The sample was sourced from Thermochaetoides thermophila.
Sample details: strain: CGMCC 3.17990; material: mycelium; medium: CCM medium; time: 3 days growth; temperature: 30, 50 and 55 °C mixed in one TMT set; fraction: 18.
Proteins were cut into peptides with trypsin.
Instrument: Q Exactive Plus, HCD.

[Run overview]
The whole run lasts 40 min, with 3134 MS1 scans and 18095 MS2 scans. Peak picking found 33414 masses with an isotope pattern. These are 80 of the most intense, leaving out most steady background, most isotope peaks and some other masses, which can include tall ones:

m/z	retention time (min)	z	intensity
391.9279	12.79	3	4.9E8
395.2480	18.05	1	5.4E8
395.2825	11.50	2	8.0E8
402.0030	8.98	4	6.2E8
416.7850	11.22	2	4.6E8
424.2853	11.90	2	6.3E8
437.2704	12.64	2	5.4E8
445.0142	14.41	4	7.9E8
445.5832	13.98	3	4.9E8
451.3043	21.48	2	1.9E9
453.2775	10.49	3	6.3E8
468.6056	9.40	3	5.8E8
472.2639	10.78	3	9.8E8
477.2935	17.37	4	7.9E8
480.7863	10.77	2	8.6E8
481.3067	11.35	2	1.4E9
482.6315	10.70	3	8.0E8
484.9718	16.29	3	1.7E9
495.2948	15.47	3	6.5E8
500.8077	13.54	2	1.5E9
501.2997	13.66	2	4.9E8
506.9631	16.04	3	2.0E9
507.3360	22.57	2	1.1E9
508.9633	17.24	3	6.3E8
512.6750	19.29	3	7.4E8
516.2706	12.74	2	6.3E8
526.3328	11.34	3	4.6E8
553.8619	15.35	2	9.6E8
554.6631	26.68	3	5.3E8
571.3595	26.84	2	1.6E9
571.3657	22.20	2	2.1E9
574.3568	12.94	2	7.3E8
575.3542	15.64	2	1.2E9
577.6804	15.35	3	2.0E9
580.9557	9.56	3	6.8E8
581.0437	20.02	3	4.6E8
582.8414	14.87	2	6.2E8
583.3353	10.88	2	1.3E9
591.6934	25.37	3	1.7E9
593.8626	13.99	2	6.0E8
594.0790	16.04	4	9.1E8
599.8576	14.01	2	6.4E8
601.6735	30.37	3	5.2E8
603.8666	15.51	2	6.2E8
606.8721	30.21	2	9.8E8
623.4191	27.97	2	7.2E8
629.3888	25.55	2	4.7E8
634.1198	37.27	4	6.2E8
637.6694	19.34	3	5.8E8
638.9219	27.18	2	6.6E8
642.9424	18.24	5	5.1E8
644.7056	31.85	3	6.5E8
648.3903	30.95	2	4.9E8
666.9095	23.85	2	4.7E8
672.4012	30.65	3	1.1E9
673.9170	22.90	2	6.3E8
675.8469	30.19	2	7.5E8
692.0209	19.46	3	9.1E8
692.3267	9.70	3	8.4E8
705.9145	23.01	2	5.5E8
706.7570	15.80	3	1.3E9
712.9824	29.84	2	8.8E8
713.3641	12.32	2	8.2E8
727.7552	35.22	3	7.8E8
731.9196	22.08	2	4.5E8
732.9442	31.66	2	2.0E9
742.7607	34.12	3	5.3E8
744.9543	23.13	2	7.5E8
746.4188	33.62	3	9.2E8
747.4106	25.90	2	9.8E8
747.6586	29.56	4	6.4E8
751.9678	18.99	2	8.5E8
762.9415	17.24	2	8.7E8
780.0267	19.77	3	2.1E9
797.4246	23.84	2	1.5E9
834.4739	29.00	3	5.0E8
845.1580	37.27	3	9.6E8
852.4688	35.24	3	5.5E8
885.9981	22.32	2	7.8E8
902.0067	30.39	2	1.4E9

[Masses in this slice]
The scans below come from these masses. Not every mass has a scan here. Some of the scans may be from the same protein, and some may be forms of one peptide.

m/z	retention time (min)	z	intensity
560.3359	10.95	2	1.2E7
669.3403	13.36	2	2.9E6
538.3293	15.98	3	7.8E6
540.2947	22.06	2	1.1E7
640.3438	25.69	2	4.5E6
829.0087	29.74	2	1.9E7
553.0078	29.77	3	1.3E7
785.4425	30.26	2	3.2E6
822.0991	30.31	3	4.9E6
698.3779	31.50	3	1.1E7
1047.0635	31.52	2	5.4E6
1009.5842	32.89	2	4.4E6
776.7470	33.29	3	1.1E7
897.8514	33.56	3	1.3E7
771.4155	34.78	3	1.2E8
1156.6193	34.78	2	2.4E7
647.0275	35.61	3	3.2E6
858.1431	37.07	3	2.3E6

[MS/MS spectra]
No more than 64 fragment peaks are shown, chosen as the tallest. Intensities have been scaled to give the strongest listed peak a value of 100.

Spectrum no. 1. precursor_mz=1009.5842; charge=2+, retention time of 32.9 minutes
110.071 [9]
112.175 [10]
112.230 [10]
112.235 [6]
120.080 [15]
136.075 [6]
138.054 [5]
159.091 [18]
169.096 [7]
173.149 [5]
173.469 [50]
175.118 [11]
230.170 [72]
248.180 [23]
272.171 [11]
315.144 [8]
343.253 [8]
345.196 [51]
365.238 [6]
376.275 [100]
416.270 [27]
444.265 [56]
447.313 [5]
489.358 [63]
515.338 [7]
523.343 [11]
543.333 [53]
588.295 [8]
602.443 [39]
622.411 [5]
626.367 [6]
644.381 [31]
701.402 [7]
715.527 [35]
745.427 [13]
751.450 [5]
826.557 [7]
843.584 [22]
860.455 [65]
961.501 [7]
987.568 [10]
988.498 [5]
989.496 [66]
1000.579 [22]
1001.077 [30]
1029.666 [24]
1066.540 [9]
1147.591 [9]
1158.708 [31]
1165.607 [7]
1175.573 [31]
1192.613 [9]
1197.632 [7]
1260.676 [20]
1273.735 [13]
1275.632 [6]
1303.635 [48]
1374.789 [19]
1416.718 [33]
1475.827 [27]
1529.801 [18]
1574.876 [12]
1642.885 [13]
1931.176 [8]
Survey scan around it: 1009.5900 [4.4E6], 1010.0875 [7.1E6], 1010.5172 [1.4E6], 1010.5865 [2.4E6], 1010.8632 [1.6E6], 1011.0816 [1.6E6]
Rank 1: (tmt)-DVVTTDEWQLIIK(tmt)
Confidence in the match: 0.99
Fragment assignments: 376.275 [y1]; 489.358 [y2]; 602.443 [y3]; 715.527 [y4]; 843.584 [y5]; 1029.666 [y6]; 515.338 [y6(2+)]; 1158.708 [y7]; 1273.735 [y8]; 1374.789 [y9]; 1475.827 [y10]; 345.196 [b1]; 444.265 [b2]; 543.333 [b3]; 644.381 [b4]; 745.427 [b5]; 860.455 [b6]; 989.496 [b7]; 1175.573 [b8]; 1303.635 [b9]; 1416.718 [b10]; 1529.801 [b11]; 1642.885 [b12]; 826.557 [y5-17]; 626.367 [b4-18]; 416.270 [a2]; 961.501 [a7]; 1275.632 [a9]; 1000.579 [prec-18(2+)]; 315.144 [internal WQ]; 159.091 [immonium W]; 230.170 [cleaved tag]; 1001.077 [prec-18(2+) 13C]

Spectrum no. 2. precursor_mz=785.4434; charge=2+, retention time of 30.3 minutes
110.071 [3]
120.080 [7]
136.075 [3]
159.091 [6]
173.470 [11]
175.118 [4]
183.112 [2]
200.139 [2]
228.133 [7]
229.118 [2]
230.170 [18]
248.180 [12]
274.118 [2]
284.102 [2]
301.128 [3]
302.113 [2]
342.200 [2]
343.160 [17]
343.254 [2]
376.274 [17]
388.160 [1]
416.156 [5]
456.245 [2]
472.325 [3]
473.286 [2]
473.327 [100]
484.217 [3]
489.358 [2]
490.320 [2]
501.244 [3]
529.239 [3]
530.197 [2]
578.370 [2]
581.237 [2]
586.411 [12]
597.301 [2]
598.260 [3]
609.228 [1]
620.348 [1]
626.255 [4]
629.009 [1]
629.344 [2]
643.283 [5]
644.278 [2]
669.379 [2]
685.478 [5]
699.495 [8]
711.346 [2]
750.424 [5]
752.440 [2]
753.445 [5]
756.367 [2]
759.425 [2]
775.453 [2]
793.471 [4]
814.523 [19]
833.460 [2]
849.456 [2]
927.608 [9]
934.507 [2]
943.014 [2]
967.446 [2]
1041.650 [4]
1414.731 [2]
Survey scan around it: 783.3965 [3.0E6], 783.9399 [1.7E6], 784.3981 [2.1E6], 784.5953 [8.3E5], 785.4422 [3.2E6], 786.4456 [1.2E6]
Rank 1: LNDWNIDLIPK(tmt)
Confidence in the match: 0.99
Fragment assignments: 376.274 [y1]; 473.327 [y2]; 586.411 [y3]; 699.495 [y4]; 814.523 [y5]; 927.608 [y6]; 1041.650 [y7]; 228.133 [b2]; 343.160 [b3]; 529.239 [b4]; 643.283 [b5]; 756.367 [b6]; 626.255 [b5-17]; 967.446 [b8-17]; 200.139 [a2]; 501.244 [a4]; 229.118 [internal ID]; 274.118 [internal DW-28]; 301.128 [internal WN]; 302.113 [internal DW]; 342.200 [internal IDL]; 416.156 [internal NDW]; 456.245 [internal NIDL]; 530.197 [internal NDWN]; 159.091 [immonium W]; 230.170 [cleaved tag]

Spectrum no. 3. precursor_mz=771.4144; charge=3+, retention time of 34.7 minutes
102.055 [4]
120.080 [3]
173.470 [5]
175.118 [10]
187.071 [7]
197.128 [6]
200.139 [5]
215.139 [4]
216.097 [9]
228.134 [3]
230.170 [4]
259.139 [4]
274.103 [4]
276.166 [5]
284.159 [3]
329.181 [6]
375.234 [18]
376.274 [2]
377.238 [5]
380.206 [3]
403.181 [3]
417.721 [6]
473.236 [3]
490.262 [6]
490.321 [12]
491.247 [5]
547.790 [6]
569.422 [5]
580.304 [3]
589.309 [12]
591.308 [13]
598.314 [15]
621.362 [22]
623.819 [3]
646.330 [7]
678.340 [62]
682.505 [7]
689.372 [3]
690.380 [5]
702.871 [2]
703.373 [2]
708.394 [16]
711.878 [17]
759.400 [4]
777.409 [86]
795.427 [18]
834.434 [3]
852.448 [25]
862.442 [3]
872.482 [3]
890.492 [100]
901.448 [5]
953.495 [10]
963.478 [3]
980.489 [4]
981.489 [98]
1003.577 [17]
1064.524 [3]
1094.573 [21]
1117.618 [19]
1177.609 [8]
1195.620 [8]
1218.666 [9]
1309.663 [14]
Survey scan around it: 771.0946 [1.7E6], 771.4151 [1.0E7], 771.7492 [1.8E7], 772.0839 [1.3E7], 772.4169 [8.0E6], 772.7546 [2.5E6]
Rank 1: (tmt)-FLMSSGELTNILVSTDVTR
Confidence in the match: 0.99
Fragment assignments: 175.118 [y1]; 276.166 [y2]; 375.234 [y3]; 490.262 [y4]; 591.308 [y5]; 678.340 [y6]; 777.409 [y7]; 890.492 [y8]; 1003.577 [y9]; 1117.618 [y10]; 1218.666 [y11]; 377.238 [b1]; 490.321 [b2]; 621.362 [b3]; 708.394 [b4]; 795.427 [b5]; 852.448 [b6]; 981.489 [b7]; 1094.573 [b8]; 1195.620 [b9]; 1309.663 [b10]; 259.139 [y2-17]; 473.236 [y4-17]; 380.206 [y7-18(2+)]; 872.482 [y8-18]; 690.380 [b4-18]; 834.434 [b6-18]; 963.478 [b7-18]; 1177.609 [b9-18]; 953.495 [a7]; 187.071 [internal GE]; 197.128 [internal LT-18]; 200.139 [internal NI-28]; 215.139 [internal LT]; 216.097 [internal TN]; 228.134 [internal NI]; 274.103 [internal SGE]; 329.181 [internal LTN]; 403.181 [internal VSTD]; 102.055 [immonium E]; 120.080 [immonium F]; 230.170 [cleaved tag]

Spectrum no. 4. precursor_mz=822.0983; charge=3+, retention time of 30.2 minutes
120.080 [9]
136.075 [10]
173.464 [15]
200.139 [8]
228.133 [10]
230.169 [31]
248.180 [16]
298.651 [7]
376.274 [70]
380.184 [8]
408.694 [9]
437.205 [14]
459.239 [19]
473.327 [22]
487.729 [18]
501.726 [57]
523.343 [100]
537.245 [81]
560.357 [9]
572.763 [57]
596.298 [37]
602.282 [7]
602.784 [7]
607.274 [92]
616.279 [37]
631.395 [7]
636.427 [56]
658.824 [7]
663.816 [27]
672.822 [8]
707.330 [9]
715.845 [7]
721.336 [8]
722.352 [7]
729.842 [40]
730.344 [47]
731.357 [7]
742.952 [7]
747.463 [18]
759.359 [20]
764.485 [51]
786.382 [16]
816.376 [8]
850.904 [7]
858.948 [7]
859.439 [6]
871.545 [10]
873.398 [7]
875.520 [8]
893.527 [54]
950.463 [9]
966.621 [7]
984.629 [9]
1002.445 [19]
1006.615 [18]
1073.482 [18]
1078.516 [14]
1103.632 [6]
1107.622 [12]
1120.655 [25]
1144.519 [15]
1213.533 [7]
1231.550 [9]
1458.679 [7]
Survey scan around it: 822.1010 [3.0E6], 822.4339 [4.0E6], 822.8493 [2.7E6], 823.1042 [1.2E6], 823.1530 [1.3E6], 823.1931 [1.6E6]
Rank 1: (tmt)-NDHYGGEAASLNLEQLFK(tmt)
Confidence in the match: 0.99
Fragment assignments: 376.274 [y1]; 523.343 [y2]; 636.427 [y3]; 764.485 [y4]; 893.527 [y5]; 1006.615 [y6]; 1120.655 [y7]; 459.239 [b2]; 596.298 [b3]; 298.651 [b3(2+)]; 759.359 [b4]; 380.184 [b4(2+)]; 816.376 [b5]; 408.694 [b5(2+)]; 873.398 [b6]; 437.205 [b6(2+)]; 1002.445 [b7]; 501.726 [b7(2+)]; 1073.482 [b8]; 537.245 [b8(2+)]; 1144.519 [b9]; 572.763 [b9(2+)]; 1231.550 [b10]; 616.279 [b10(2+)]; 672.822 [b11(2+)]; 1458.679 [b12]; 729.842 [b12(2+)]; 786.382 [b13(2+)]; 850.904 [b14(2+)]; 747.463 [y4-17]; 875.520 [y5-18]; 1103.632 [y7-17]; 1213.533 [b10-18]; 607.274 [b10-18(2+)]; 663.816 [b11-18(2+)]; 200.139 [internal LN-28]; 228.133 [internal LN]; 120.080 [immonium F]; 136.075 [immonium Y]; 230.169 [cleaved tag]; 730.344 [b12(2+) 13C]

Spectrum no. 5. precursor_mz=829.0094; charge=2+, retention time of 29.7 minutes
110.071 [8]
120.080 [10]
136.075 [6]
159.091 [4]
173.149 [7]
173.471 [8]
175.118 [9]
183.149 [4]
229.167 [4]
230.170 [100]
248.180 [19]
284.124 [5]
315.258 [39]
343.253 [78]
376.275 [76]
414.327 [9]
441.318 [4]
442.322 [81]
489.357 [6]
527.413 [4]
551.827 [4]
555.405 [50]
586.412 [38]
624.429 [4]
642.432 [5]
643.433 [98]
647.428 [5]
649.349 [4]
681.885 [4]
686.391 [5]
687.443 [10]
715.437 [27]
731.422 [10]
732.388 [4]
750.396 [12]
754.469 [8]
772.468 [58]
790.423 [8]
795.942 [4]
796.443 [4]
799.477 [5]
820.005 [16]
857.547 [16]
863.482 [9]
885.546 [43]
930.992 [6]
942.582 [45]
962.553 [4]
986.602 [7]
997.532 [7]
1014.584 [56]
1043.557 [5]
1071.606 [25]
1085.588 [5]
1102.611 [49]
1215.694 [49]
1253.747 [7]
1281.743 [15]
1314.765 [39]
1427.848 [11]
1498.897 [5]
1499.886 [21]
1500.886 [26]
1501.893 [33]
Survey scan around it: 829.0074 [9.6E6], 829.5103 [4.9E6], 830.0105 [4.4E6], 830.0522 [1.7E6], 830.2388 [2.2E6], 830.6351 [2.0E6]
Rank 1: (tmt)-IVLC(cam)GLEGPIK(tmt)
Confidence in the match: 0.99
Fragment assignments: 376.275 [y1]; 489.357 [y2]; 586.412 [y3]; 643.433 [y4]; 942.582 [y7]; 1102.611 [y8]; 1215.694 [y9]; 1314.765 [y10]; 343.253 [b1]; 442.322 [b2]; 555.405 [b3]; 715.437 [b4]; 885.546 [b6]; 1014.584 [b7]; 1071.606 [b8]; 1281.743 [b10]; 754.469 [y5-18]; 1085.588 [y8-17]; 315.258 [a1]; 414.327 [a2]; 527.413 [a3]; 687.443 [a4]; 857.547 [a6]; 1253.747 [a10]; 820.005 [prec-18(2+)]; 284.124 [internal EGP]; 230.170 [cleaved tag]

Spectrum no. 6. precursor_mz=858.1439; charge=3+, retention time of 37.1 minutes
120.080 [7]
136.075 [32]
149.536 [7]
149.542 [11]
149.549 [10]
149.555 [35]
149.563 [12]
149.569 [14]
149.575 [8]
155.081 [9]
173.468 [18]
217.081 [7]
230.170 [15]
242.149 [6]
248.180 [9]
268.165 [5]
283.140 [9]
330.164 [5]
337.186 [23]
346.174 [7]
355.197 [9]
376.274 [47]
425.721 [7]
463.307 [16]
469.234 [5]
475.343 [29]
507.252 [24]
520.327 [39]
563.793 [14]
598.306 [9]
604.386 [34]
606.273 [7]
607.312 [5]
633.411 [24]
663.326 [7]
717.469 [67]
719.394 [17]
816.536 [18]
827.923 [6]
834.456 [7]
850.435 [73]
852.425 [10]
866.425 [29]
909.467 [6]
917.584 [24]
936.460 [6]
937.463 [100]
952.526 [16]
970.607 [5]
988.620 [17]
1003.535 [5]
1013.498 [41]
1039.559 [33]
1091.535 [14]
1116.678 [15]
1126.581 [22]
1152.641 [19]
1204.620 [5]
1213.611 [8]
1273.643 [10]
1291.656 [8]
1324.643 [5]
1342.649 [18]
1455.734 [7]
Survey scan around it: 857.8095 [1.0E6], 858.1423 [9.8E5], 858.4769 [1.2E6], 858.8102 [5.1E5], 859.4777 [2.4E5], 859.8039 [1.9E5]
Rank 1: (tmt)-MASSLMYLSELQATVLEVK(tmt) via the M+1 peak
Confidence in the match: 0.99
Fragment assignments: 376.274 [y1]; 475.343 [y2]; 604.386 [y3]; 717.469 [y4]; 816.536 [y5]; 917.584 [y6]; 988.620 [y7]; 1116.678 [y8]; 719.394 [b5]; 850.435 [b6]; 1013.498 [b7]; 1126.581 [b8]; 1213.611 [b9]; 1342.649 [b10]; 1455.734 [b11]; 970.607 [y7-18]; 1324.643 [b10-18]; 217.081 [internal SE]; 242.149 [internal LQ]; 330.164 [internal LSE]; 136.075 [immonium Y]; 230.170 [cleaved tag]

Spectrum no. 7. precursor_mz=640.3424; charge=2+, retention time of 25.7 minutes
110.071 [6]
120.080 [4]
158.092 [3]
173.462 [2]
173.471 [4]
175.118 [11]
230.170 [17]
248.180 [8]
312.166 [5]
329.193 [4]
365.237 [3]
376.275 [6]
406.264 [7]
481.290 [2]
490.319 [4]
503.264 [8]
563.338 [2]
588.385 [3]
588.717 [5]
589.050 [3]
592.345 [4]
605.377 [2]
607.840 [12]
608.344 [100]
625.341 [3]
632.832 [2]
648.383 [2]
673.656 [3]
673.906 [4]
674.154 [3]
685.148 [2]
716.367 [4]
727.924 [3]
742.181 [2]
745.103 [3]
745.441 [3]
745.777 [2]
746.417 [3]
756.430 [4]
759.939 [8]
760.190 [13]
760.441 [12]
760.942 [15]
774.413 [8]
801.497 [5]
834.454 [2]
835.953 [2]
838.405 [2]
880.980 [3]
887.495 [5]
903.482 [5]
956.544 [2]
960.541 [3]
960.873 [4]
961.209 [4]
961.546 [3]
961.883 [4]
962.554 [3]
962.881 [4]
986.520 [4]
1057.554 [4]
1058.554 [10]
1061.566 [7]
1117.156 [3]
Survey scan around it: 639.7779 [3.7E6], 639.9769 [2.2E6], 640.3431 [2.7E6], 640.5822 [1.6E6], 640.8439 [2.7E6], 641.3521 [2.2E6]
Rank 1: (tmt)-M(ox)FWQIPGR
Confidence in the match: 0.90
Fragment assignments: 175.118 [y1]; 329.193 [y3]; 903.482 [y7]; 838.405 [b4]; 158.092 [y1-17]; 312.166 [y3-17]; 774.413 [b4-64]; 887.495 [b5-64]; 608.344 [prec-64(2+)]; 120.080 [immonium F]; 230.170 [cleaved tag]

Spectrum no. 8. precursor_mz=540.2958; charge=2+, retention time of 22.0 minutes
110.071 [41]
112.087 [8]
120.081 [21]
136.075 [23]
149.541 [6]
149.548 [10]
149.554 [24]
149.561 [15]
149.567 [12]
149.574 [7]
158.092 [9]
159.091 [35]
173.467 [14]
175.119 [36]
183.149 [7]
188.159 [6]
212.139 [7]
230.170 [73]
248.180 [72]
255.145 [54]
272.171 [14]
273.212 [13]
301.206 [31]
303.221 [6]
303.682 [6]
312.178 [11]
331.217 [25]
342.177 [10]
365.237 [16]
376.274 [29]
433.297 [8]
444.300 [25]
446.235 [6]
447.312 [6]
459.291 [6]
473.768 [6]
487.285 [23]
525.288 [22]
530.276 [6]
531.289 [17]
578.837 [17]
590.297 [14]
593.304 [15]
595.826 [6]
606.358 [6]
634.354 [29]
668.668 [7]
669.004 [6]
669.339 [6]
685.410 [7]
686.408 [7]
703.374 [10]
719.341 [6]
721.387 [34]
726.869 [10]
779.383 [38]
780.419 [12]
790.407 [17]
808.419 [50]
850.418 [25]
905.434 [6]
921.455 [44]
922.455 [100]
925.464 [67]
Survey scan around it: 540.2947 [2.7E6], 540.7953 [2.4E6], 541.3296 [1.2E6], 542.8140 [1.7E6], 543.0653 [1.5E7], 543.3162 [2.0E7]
Rank 1: (tmt)-AWFSSPR
Confidence in the match: 0.99
Fragment assignments: 175.119 [y1]; 272.171 [y2]; 446.235 [y4]; 593.304 [y5]; 779.383 [y6]; 301.206 [b1]; 487.285 [b2]; 634.354 [b3]; 721.387 [b4]; 808.419 [b5]; 158.092 [y1-17]; 255.145 [y2-17]; 342.177 [y3-17]; 703.374 [b4-18]; 790.407 [b5-18]; 273.212 [a1]; 459.291 [a2]; 606.358 [a3]; 780.419 [a5]; 531.289 [prec-18(2+)]; 112.087 [immonium R-17]; 120.081 [immonium F]; 159.091 [immonium W]; 230.170 [cleaved tag]

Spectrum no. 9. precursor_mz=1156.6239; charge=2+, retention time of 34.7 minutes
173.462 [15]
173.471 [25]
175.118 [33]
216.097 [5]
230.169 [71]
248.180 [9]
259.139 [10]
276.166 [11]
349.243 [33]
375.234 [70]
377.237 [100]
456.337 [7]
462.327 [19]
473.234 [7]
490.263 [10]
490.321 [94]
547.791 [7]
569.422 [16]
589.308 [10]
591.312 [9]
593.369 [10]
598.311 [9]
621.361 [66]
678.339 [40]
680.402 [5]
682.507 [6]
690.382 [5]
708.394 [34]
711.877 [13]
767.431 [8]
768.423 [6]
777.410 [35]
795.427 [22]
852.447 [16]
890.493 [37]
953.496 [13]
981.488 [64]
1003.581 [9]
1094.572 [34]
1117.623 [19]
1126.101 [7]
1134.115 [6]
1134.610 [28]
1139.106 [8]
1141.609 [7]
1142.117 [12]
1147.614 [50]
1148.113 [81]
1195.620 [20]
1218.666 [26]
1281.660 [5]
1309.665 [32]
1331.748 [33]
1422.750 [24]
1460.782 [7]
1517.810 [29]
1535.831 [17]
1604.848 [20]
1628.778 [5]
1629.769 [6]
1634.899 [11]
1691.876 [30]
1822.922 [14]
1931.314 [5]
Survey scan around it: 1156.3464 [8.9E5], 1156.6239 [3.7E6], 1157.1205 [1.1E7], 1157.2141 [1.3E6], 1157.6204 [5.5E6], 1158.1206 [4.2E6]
The same neutral mass as scan 3, at another charge and at about the same time. The peaks in common include that scan's y4, y5, y6, y7, y8, y9, y10 and y11.
Rank 1: (tmt)-FLMSSGELTNILVSTDVTR
Confidence in the match: 0.99
Fragment assignments: 175.118 [y1]; 276.166 [y2]; 375.234 [y3]; 490.263 [y4]; 591.312 [y5]; 678.339 [y6]; 777.410 [y7]; 890.493 [y8]; 1003.581 [y9]; 1117.623 [y10]; 1218.666 [y11]; 1331.748 [y12]; 1460.782 [y13]; 1517.810 [y14]; 1604.848 [y15]; 1691.876 [y16]; 1822.922 [y17]; 377.237 [b1]; 490.321 [b2]; 621.361 [b3]; 708.394 [b4]; 795.427 [b5]; 852.447 [b6]; 981.488 [b7]; 1094.572 [b8]; 1195.620 [b9]; 1309.665 [b10]; 1422.750 [b11]; 1535.831 [b12]; 1634.899 [b13]; 259.139 [y2-17]; 473.234 [y4-17]; 690.382 [b4-18]; 349.243 [a1]; 462.327 [a2]; 593.369 [a3]; 680.402 [a4]; 767.431 [a5]; 953.496 [a7]; 1281.660 [a10]; 1147.614 [prec-18(2+)]; 1148.113 [prec-17(2+)]; 216.097 [internal TN]; 230.169 [cleaved tag]

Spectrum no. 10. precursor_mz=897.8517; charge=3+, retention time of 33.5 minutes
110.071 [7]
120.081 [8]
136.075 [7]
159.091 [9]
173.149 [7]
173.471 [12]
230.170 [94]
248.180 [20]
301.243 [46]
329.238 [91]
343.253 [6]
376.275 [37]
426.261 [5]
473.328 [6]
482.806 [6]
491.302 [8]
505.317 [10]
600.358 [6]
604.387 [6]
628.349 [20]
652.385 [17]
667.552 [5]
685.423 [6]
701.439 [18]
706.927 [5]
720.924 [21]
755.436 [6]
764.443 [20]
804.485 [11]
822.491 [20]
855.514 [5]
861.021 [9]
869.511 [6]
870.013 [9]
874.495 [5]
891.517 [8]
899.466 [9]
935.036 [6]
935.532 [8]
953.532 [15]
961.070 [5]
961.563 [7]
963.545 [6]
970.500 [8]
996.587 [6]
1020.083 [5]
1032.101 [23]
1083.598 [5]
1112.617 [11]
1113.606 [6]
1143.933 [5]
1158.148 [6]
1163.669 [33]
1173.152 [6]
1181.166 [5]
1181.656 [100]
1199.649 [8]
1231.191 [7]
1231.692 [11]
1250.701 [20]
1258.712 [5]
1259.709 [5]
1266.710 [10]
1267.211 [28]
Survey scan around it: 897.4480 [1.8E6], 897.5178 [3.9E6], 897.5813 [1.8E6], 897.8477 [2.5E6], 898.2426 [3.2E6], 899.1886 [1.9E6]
Rank 1: (tmt)-VPSDAAEALK(tmt)SPLMGIFEK(tmt) via the M+1 peak
Confidence in the match: 0.99
Fragment assignments: 376.275 [y1]; 505.317 [y2]; 652.385 [y3]; 822.491 [y5]; 953.532 [y6]; 1163.669 [y8]; 1250.701 [y9]; 804.485 [y10(2+)]; 861.021 [y11(2+)]; 961.070 [y13(2+)]; 996.587 [y14(2+)]; 1032.101 [y15(2+)]; 1181.656 [y18(2+)]; 329.238 [b1]; 628.349 [b4]; 899.466 [b7]; 970.500 [b8]; 720.924 [b10(2+)]; 764.443 [b11(2+)]; 869.511 [b13(2+)]; 935.036 [b14(2+)]; 963.545 [b15(2+)]; 1020.083 [b16(2+)]; 1158.148 [b18(2+)]; 1173.152 [y18-17(2+)]; 755.436 [b11-18(2+)]; 301.243 [a1]; 600.358 [a4]; 891.517 [prec-18(3+)]; 120.081 [immonium F]; 230.170 [cleaved tag]; 870.013 [b13(2+) 13C]; 935.532 [b14(2+) 13C]; 961.563 [y13(2+) 13C]

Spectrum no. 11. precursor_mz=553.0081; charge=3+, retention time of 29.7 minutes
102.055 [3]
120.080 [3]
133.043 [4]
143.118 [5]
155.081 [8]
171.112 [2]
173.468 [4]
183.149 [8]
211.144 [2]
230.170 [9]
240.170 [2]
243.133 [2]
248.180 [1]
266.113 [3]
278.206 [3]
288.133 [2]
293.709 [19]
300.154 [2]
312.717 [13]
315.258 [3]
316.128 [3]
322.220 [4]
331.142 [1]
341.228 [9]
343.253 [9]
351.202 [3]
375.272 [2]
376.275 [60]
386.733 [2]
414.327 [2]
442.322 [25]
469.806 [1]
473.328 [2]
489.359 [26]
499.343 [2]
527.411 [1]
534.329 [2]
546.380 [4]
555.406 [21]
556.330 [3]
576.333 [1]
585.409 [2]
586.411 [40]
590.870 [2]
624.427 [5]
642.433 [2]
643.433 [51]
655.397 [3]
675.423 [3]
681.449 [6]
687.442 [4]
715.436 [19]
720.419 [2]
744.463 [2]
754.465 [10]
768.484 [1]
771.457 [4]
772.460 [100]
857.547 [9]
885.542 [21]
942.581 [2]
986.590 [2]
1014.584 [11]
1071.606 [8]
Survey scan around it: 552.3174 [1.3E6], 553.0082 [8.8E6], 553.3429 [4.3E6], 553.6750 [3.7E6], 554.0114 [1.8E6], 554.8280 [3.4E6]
Same neutral mass as scan 5, in a different charge state and at about the same time. Recurring here: scan 5's b6, b7, b8, y1, y2, y3, y4 and y7.
Rank 1: (tmt)-IVLC(cam)GLEGPIK(tmt)
Confidence in the match: 0.99
Fragment assignments: 376.275 [y1]; 489.359 [y2]; 586.411 [y3]; 293.709 [y3(2+)]; 643.433 [y4]; 322.220 [y4(2+)]; 942.581 [y7]; 343.253 [b1]; 442.322 [b2]; 555.406 [b3]; 715.436 [b4]; 772.460 [b5]; 885.542 [b6]; 1014.584 [b7]; 1071.606 [b8]; 754.465 [y5-18]; 315.258 [a1]; 414.327 [a2]; 527.411 [a3]; 687.442 [a4]; 744.463 [a5]; 857.547 [a6]; 986.590 [a7]; 143.118 [internal GL-28]; 155.081 [internal GP]; 171.112 [internal GL]; 183.149 [internal PI-28]; 211.144 [internal PI]; 243.133 [internal LE]; 300.154 [internal GLE]; 331.142 [internal LC(cam)G]; 102.055 [immonium E]; 133.043 [immonium C(cam)]; 230.170 [cleaved tag]

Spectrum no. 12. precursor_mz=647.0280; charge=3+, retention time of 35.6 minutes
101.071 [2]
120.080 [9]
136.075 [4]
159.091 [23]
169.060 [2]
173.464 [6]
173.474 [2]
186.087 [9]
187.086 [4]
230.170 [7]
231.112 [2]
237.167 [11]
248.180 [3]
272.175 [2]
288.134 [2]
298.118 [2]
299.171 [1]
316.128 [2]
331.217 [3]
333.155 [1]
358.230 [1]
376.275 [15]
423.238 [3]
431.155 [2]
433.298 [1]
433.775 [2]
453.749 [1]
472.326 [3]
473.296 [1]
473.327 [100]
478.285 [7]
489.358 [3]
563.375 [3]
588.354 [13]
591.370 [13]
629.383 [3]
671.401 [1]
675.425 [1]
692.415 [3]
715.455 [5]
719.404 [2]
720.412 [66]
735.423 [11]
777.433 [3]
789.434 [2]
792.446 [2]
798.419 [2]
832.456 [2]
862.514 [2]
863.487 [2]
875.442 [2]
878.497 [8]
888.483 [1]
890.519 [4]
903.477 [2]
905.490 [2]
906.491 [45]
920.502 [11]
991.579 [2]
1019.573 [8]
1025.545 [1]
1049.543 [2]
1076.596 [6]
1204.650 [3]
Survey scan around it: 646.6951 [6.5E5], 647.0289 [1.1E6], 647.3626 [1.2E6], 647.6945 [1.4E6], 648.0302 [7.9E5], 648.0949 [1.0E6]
Rank 1: (tmt)-TFIEWIGQFDPK(tmt)
Confidence in the match: 0.99
Fragment assignments: 376.275 [y1]; 473.327 [y2]; 237.167 [y2(2+)]; 588.354 [y3]; 735.423 [y4]; 863.487 [y5]; 920.502 [y6]; 331.217 [b1]; 478.285 [b2]; 591.370 [b3]; 720.412 [b4]; 906.491 [b5]; 1019.573 [b6]; 1076.596 [b7]; 1204.650 [b8]; 423.238 [y5-18(2+)]; 903.477 [y6-17]; 888.483 [b5-18]; 563.375 [a3]; 692.415 [a4]; 878.497 [a5]; 991.579 [a6]; 186.087 [internal GQ]; 288.134 [internal EW-28]; 298.118 [internal EW-18]; 299.171 [internal IGQ]; 316.128 [internal EW]; 333.155 [internal GQF]; 101.071 [immonium Q]; 120.080 [immonium F]; 159.091 [immonium W]; 230.170 [cleaved tag]

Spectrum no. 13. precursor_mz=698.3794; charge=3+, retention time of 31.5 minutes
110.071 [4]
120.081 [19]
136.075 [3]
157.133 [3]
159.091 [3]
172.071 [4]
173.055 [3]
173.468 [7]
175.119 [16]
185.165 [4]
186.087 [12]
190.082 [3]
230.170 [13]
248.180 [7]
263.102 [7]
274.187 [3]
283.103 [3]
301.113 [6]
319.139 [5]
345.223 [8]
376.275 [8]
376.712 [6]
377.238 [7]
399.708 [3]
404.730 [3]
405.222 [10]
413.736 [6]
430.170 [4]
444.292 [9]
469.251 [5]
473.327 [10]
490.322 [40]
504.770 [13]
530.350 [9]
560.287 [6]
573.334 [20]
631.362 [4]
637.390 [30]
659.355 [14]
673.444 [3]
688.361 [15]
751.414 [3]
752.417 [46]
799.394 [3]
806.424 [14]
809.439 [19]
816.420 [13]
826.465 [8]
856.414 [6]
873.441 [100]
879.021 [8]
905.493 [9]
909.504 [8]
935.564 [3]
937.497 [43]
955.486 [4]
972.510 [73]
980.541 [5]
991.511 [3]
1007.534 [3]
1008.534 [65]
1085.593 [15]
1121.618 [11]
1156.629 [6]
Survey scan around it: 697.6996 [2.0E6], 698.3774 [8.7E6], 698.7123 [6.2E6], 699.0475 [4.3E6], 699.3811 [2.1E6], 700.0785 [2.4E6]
Rank 1: (tmt)-FIFDGQAIVGQDEVAVR
Confidence in the match: 0.99
Fragment assignments: 175.119 [y1]; 274.187 [y2]; 345.223 [y3]; 444.292 [y4]; 573.334 [y5]; 688.361 [y6]; 816.420 [y7]; 873.441 [y8]; 972.510 [y9]; 1085.593 [y10]; 1156.629 [y11]; 377.238 [b1]; 490.322 [b2]; 637.390 [b3]; 752.417 [b4]; 809.439 [b5]; 937.497 [b6]; 1008.534 [b7]; 1121.618 [b8]; 799.394 [y7-17]; 399.708 [y7-18(2+)]; 856.414 [y8-17]; 955.486 [y9-17]; 991.511 [b7-17]; 909.504 [a6]; 980.541 [a7]; 173.055 [internal DG]; 186.087 [internal GQ]; 263.102 [internal FD]; 301.113 [internal DGQ]; 120.081 [immonium F]; 230.170 [cleaved tag]

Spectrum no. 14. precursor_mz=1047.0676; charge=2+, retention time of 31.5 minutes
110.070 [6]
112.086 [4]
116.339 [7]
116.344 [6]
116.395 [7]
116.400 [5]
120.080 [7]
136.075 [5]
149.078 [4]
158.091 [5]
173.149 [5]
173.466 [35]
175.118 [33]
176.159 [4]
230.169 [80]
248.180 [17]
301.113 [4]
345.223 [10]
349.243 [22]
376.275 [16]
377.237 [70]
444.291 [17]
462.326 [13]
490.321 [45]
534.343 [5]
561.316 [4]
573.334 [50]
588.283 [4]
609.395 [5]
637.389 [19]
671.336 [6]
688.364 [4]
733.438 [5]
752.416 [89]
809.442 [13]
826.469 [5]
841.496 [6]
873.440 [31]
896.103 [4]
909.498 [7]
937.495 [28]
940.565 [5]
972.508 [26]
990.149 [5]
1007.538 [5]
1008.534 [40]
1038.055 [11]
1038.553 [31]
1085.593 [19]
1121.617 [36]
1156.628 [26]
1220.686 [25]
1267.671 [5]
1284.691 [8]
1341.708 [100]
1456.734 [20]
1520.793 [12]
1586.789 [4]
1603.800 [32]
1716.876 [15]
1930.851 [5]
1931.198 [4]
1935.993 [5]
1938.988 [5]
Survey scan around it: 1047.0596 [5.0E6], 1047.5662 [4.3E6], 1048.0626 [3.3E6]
Same neutral mass as scan 13, in a different charge state and at about the same time. Shared peaks include scan 13's y3, y4, y5, y6, y8, y9, y10 and y11.
Rank 1: (tmt)-FIFDGQAIVGQDEVAVR
Confidence in the match: 0.99
Fragment assignments: 175.118 [y1]; 345.223 [y3]; 444.291 [y4]; 573.334 [y5]; 688.364 [y6]; 873.440 [y8]; 972.508 [y9]; 1085.593 [y10]; 1156.628 [y11]; 1284.691 [y12]; 1341.708 [y13]; 1456.734 [y14]; 1603.800 [y15]; 1716.876 [y16]; 377.237 [b1]; 490.321 [b2]; 637.389 [b3]; 752.416 [b4]; 809.442 [b5]; 937.495 [b6]; 1008.534 [b7]; 1121.617 [b8]; 1220.686 [b9]; 1520.793 [b12]; 158.091 [y1-17]; 671.336 [y6-17]; 1267.671 [y12-17]; 1586.789 [y15-17]; 349.243 [a1]; 462.326 [a2]; 609.395 [a3]; 909.498 [a6]; 1038.055 [prec-18(2+)]; 1038.553 [prec-17(2+)]; 301.113 [internal DGQ]; 112.086 [immonium R-17]; 120.080 [immonium F]; 230.169 [cleaved tag]

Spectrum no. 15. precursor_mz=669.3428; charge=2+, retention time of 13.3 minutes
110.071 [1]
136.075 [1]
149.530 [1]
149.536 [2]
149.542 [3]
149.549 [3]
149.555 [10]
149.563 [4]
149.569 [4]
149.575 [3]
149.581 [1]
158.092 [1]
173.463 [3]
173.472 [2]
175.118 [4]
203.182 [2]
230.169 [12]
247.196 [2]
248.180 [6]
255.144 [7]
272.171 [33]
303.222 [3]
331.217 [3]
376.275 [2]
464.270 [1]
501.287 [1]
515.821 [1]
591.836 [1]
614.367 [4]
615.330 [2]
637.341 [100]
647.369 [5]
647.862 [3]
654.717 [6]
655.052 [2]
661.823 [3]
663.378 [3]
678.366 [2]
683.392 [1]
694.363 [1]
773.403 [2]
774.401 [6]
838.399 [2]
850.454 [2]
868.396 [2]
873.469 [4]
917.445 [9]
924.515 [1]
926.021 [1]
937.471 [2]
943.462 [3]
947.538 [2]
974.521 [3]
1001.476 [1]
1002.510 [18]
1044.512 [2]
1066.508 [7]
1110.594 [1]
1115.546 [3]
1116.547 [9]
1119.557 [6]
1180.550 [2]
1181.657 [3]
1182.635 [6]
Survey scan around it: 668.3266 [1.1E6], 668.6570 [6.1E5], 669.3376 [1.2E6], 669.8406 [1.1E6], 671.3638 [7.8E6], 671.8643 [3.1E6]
Rank 1: (tmt)-TM(ox)SIC(cam)VEPR
Confidence in the match: 0.99
Fragment assignments: 175.118 [y1]; 272.171 [y2]; 773.403 [y6]; 331.217 [b1]; 678.366 [b4]; 838.399 [b5]; 937.471 [b6]; 1066.508 [b7]; 158.092 [y1-17]; 255.144 [y2-17]; 943.462 [y8-64]; 501.287 [b3-64]; 614.367 [b4-64]; 774.401 [b5-64]; 873.469 [b6-64]; 1002.510 [b7-64]; 303.222 [a1]; 637.341 [prec-64(2+)]; 230.169 [cleaved tag]

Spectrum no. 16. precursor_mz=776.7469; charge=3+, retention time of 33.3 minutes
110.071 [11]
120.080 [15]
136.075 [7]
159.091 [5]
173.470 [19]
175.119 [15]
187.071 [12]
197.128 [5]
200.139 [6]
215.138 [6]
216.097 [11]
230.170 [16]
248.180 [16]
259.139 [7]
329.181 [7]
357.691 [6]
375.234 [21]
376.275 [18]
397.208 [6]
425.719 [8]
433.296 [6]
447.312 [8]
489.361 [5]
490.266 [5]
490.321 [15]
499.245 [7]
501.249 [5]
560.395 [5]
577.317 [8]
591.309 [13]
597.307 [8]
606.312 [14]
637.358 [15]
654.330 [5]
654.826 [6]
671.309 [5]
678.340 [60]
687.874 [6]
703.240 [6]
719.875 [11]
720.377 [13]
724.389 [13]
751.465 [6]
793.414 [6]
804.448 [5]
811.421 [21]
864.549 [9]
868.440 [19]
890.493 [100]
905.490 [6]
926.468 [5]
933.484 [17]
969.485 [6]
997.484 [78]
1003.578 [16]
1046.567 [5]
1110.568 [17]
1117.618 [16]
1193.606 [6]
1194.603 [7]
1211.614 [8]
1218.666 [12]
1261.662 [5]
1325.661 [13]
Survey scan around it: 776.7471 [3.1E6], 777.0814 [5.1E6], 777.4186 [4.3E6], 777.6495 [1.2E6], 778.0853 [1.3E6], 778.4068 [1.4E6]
Compared with scan 9, this peptide measures about 15.99 Da heavier. The peaks in common include that scan's y3, y4, y5, y6, y8, y9, y10 and y11. Shifted by that mass: that scan's b3 to 637.358, b4 to 724.389, b5 to 811.421, b6 to 868.440, b7 to 997.484.
Rank 1: (tmt)-FLM(ox)SSGELTNILVSTDVTR
Confidence in the match: 0.99
Fragment assignments: 175.119 [y1]; 375.234 [y3]; 490.266 [y4]; 591.309 [y5]; 678.340 [y6]; 890.493 [y8]; 1003.578 [y9]; 1117.618 [y10]; 1218.666 [y11]; 490.321 [b2]; 637.358 [b3]; 724.389 [b4]; 811.421 [b5]; 868.440 [b6]; 997.484 [b7]; 1110.568 [b8]; 1211.614 [b9]; 1325.661 [b10]; 259.139 [y2-17]; 793.414 [b5-18]; 804.448 [b6-64]; 933.484 [b7-64]; 1046.567 [b8-64]; 1193.606 [b9-18]; 1261.662 [b10-64]; 969.485 [a7]; 187.071 [internal GE]; 197.128 [internal LT-18]; 215.138 [internal LT]; 216.097 [internal TN]; 329.181 [internal LTN]; 120.080 [immonium F]; 230.170 [cleaved tag]; 1194.603 [b9-18 13C]

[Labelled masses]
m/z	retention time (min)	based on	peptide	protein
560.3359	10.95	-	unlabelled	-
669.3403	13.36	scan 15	(tmt)-TM(ox)SIC(cam)VEPR	Acyltransferase MbtK/IucB-like conserved domain-containing protein (G0S3H4)
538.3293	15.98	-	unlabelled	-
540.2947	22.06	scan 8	(tmt)-AWFSSPR	Acyltransferase MbtK/IucB-like conserved domain-containing protein (G0S3H4)
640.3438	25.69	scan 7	(tmt)-M(ox)FWQIPGR	Acyltransferase MbtK/IucB-like conserved domain-containing protein (G0S3H4)
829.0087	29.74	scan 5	(tmt)-IVLC(cam)GLEGPIK(tmt)	CTHT_0029840
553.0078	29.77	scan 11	(tmt)-IVLC(cam)GLEGPIK(tmt)	CTHT_0029840
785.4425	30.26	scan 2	LNDWNIDLIPK(tmt)	Rab GDP dissociation inhibitor (G0S8F2)
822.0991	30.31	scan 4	(tmt)-NDHYGGEAASLNLEQLFK(tmt)	Rab GDP dissociation inhibitor (G0S8F2)
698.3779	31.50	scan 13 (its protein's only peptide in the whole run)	(tmt)-FIFDGQAIVGQDEVAVR	Nuclease-like protein (G0SFD8) (rests on one peptide)
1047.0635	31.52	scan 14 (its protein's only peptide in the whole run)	(tmt)-FIFDGQAIVGQDEVAVR	Nuclease-like protein (G0SFD8) (rests on one peptide)
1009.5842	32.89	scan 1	(tmt)-DVVTTDEWQLIIK(tmt)	CTHT_0029840
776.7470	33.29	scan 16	(tmt)-FLM(ox)SSGELTNILVSTDVTR	Rab GDP dissociation inhibitor (G0S8F2)
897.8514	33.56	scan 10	(tmt)-VPSDAAEALK(tmt)SPLMGIFEK(tmt) via the M+1 peak	Rab GDP dissociation inhibitor (G0S8F2)
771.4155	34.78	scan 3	(tmt)-FLMSSGELTNILVSTDVTR	Rab GDP dissociation inhibitor (G0S8F2)
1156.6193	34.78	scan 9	(tmt)-FLMSSGELTNILVSTDVTR	Rab GDP dissociation inhibitor (G0S8F2)
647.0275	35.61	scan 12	(tmt)-TFIEWIGQFDPK(tmt)	Rab GDP dissociation inhibitor (G0S8F2)
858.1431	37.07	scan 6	(tmt)-MASSLMYLSELQATVLEVK(tmt) via the M+1 peak	CTHT_0029840

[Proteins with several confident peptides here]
- Scans 1, 5, 6 and 11: 3 peptides of Eukaryotic translation initiation factor 5B (CTHT_0029840, G0S8G9, Chaetomium thermophilum). These scans cover residues 738-756, 780-790 and 1096-1108 of its 1116 residues.
- Scans 2, 3, 4, 9, 10, 12 and 16: 5 peptides of Rab GDP dissociation inhibitor (CTHT_0029670, G0S8F2, Chaetomium thermophilum). These scans cover residues 40-57, 75-104, 129-147 and 152-163 of its 465 residues.
- Scans 7, 8 and 15: 3 peptides of Acyltransferase MbtK/IucB-like conserved domain-containing protein (CTHT_0021050, G0S3H4, Chaetomium thermophilum). These scans cover residues 207-214, 369-375 and 468-476 of its 494 residues.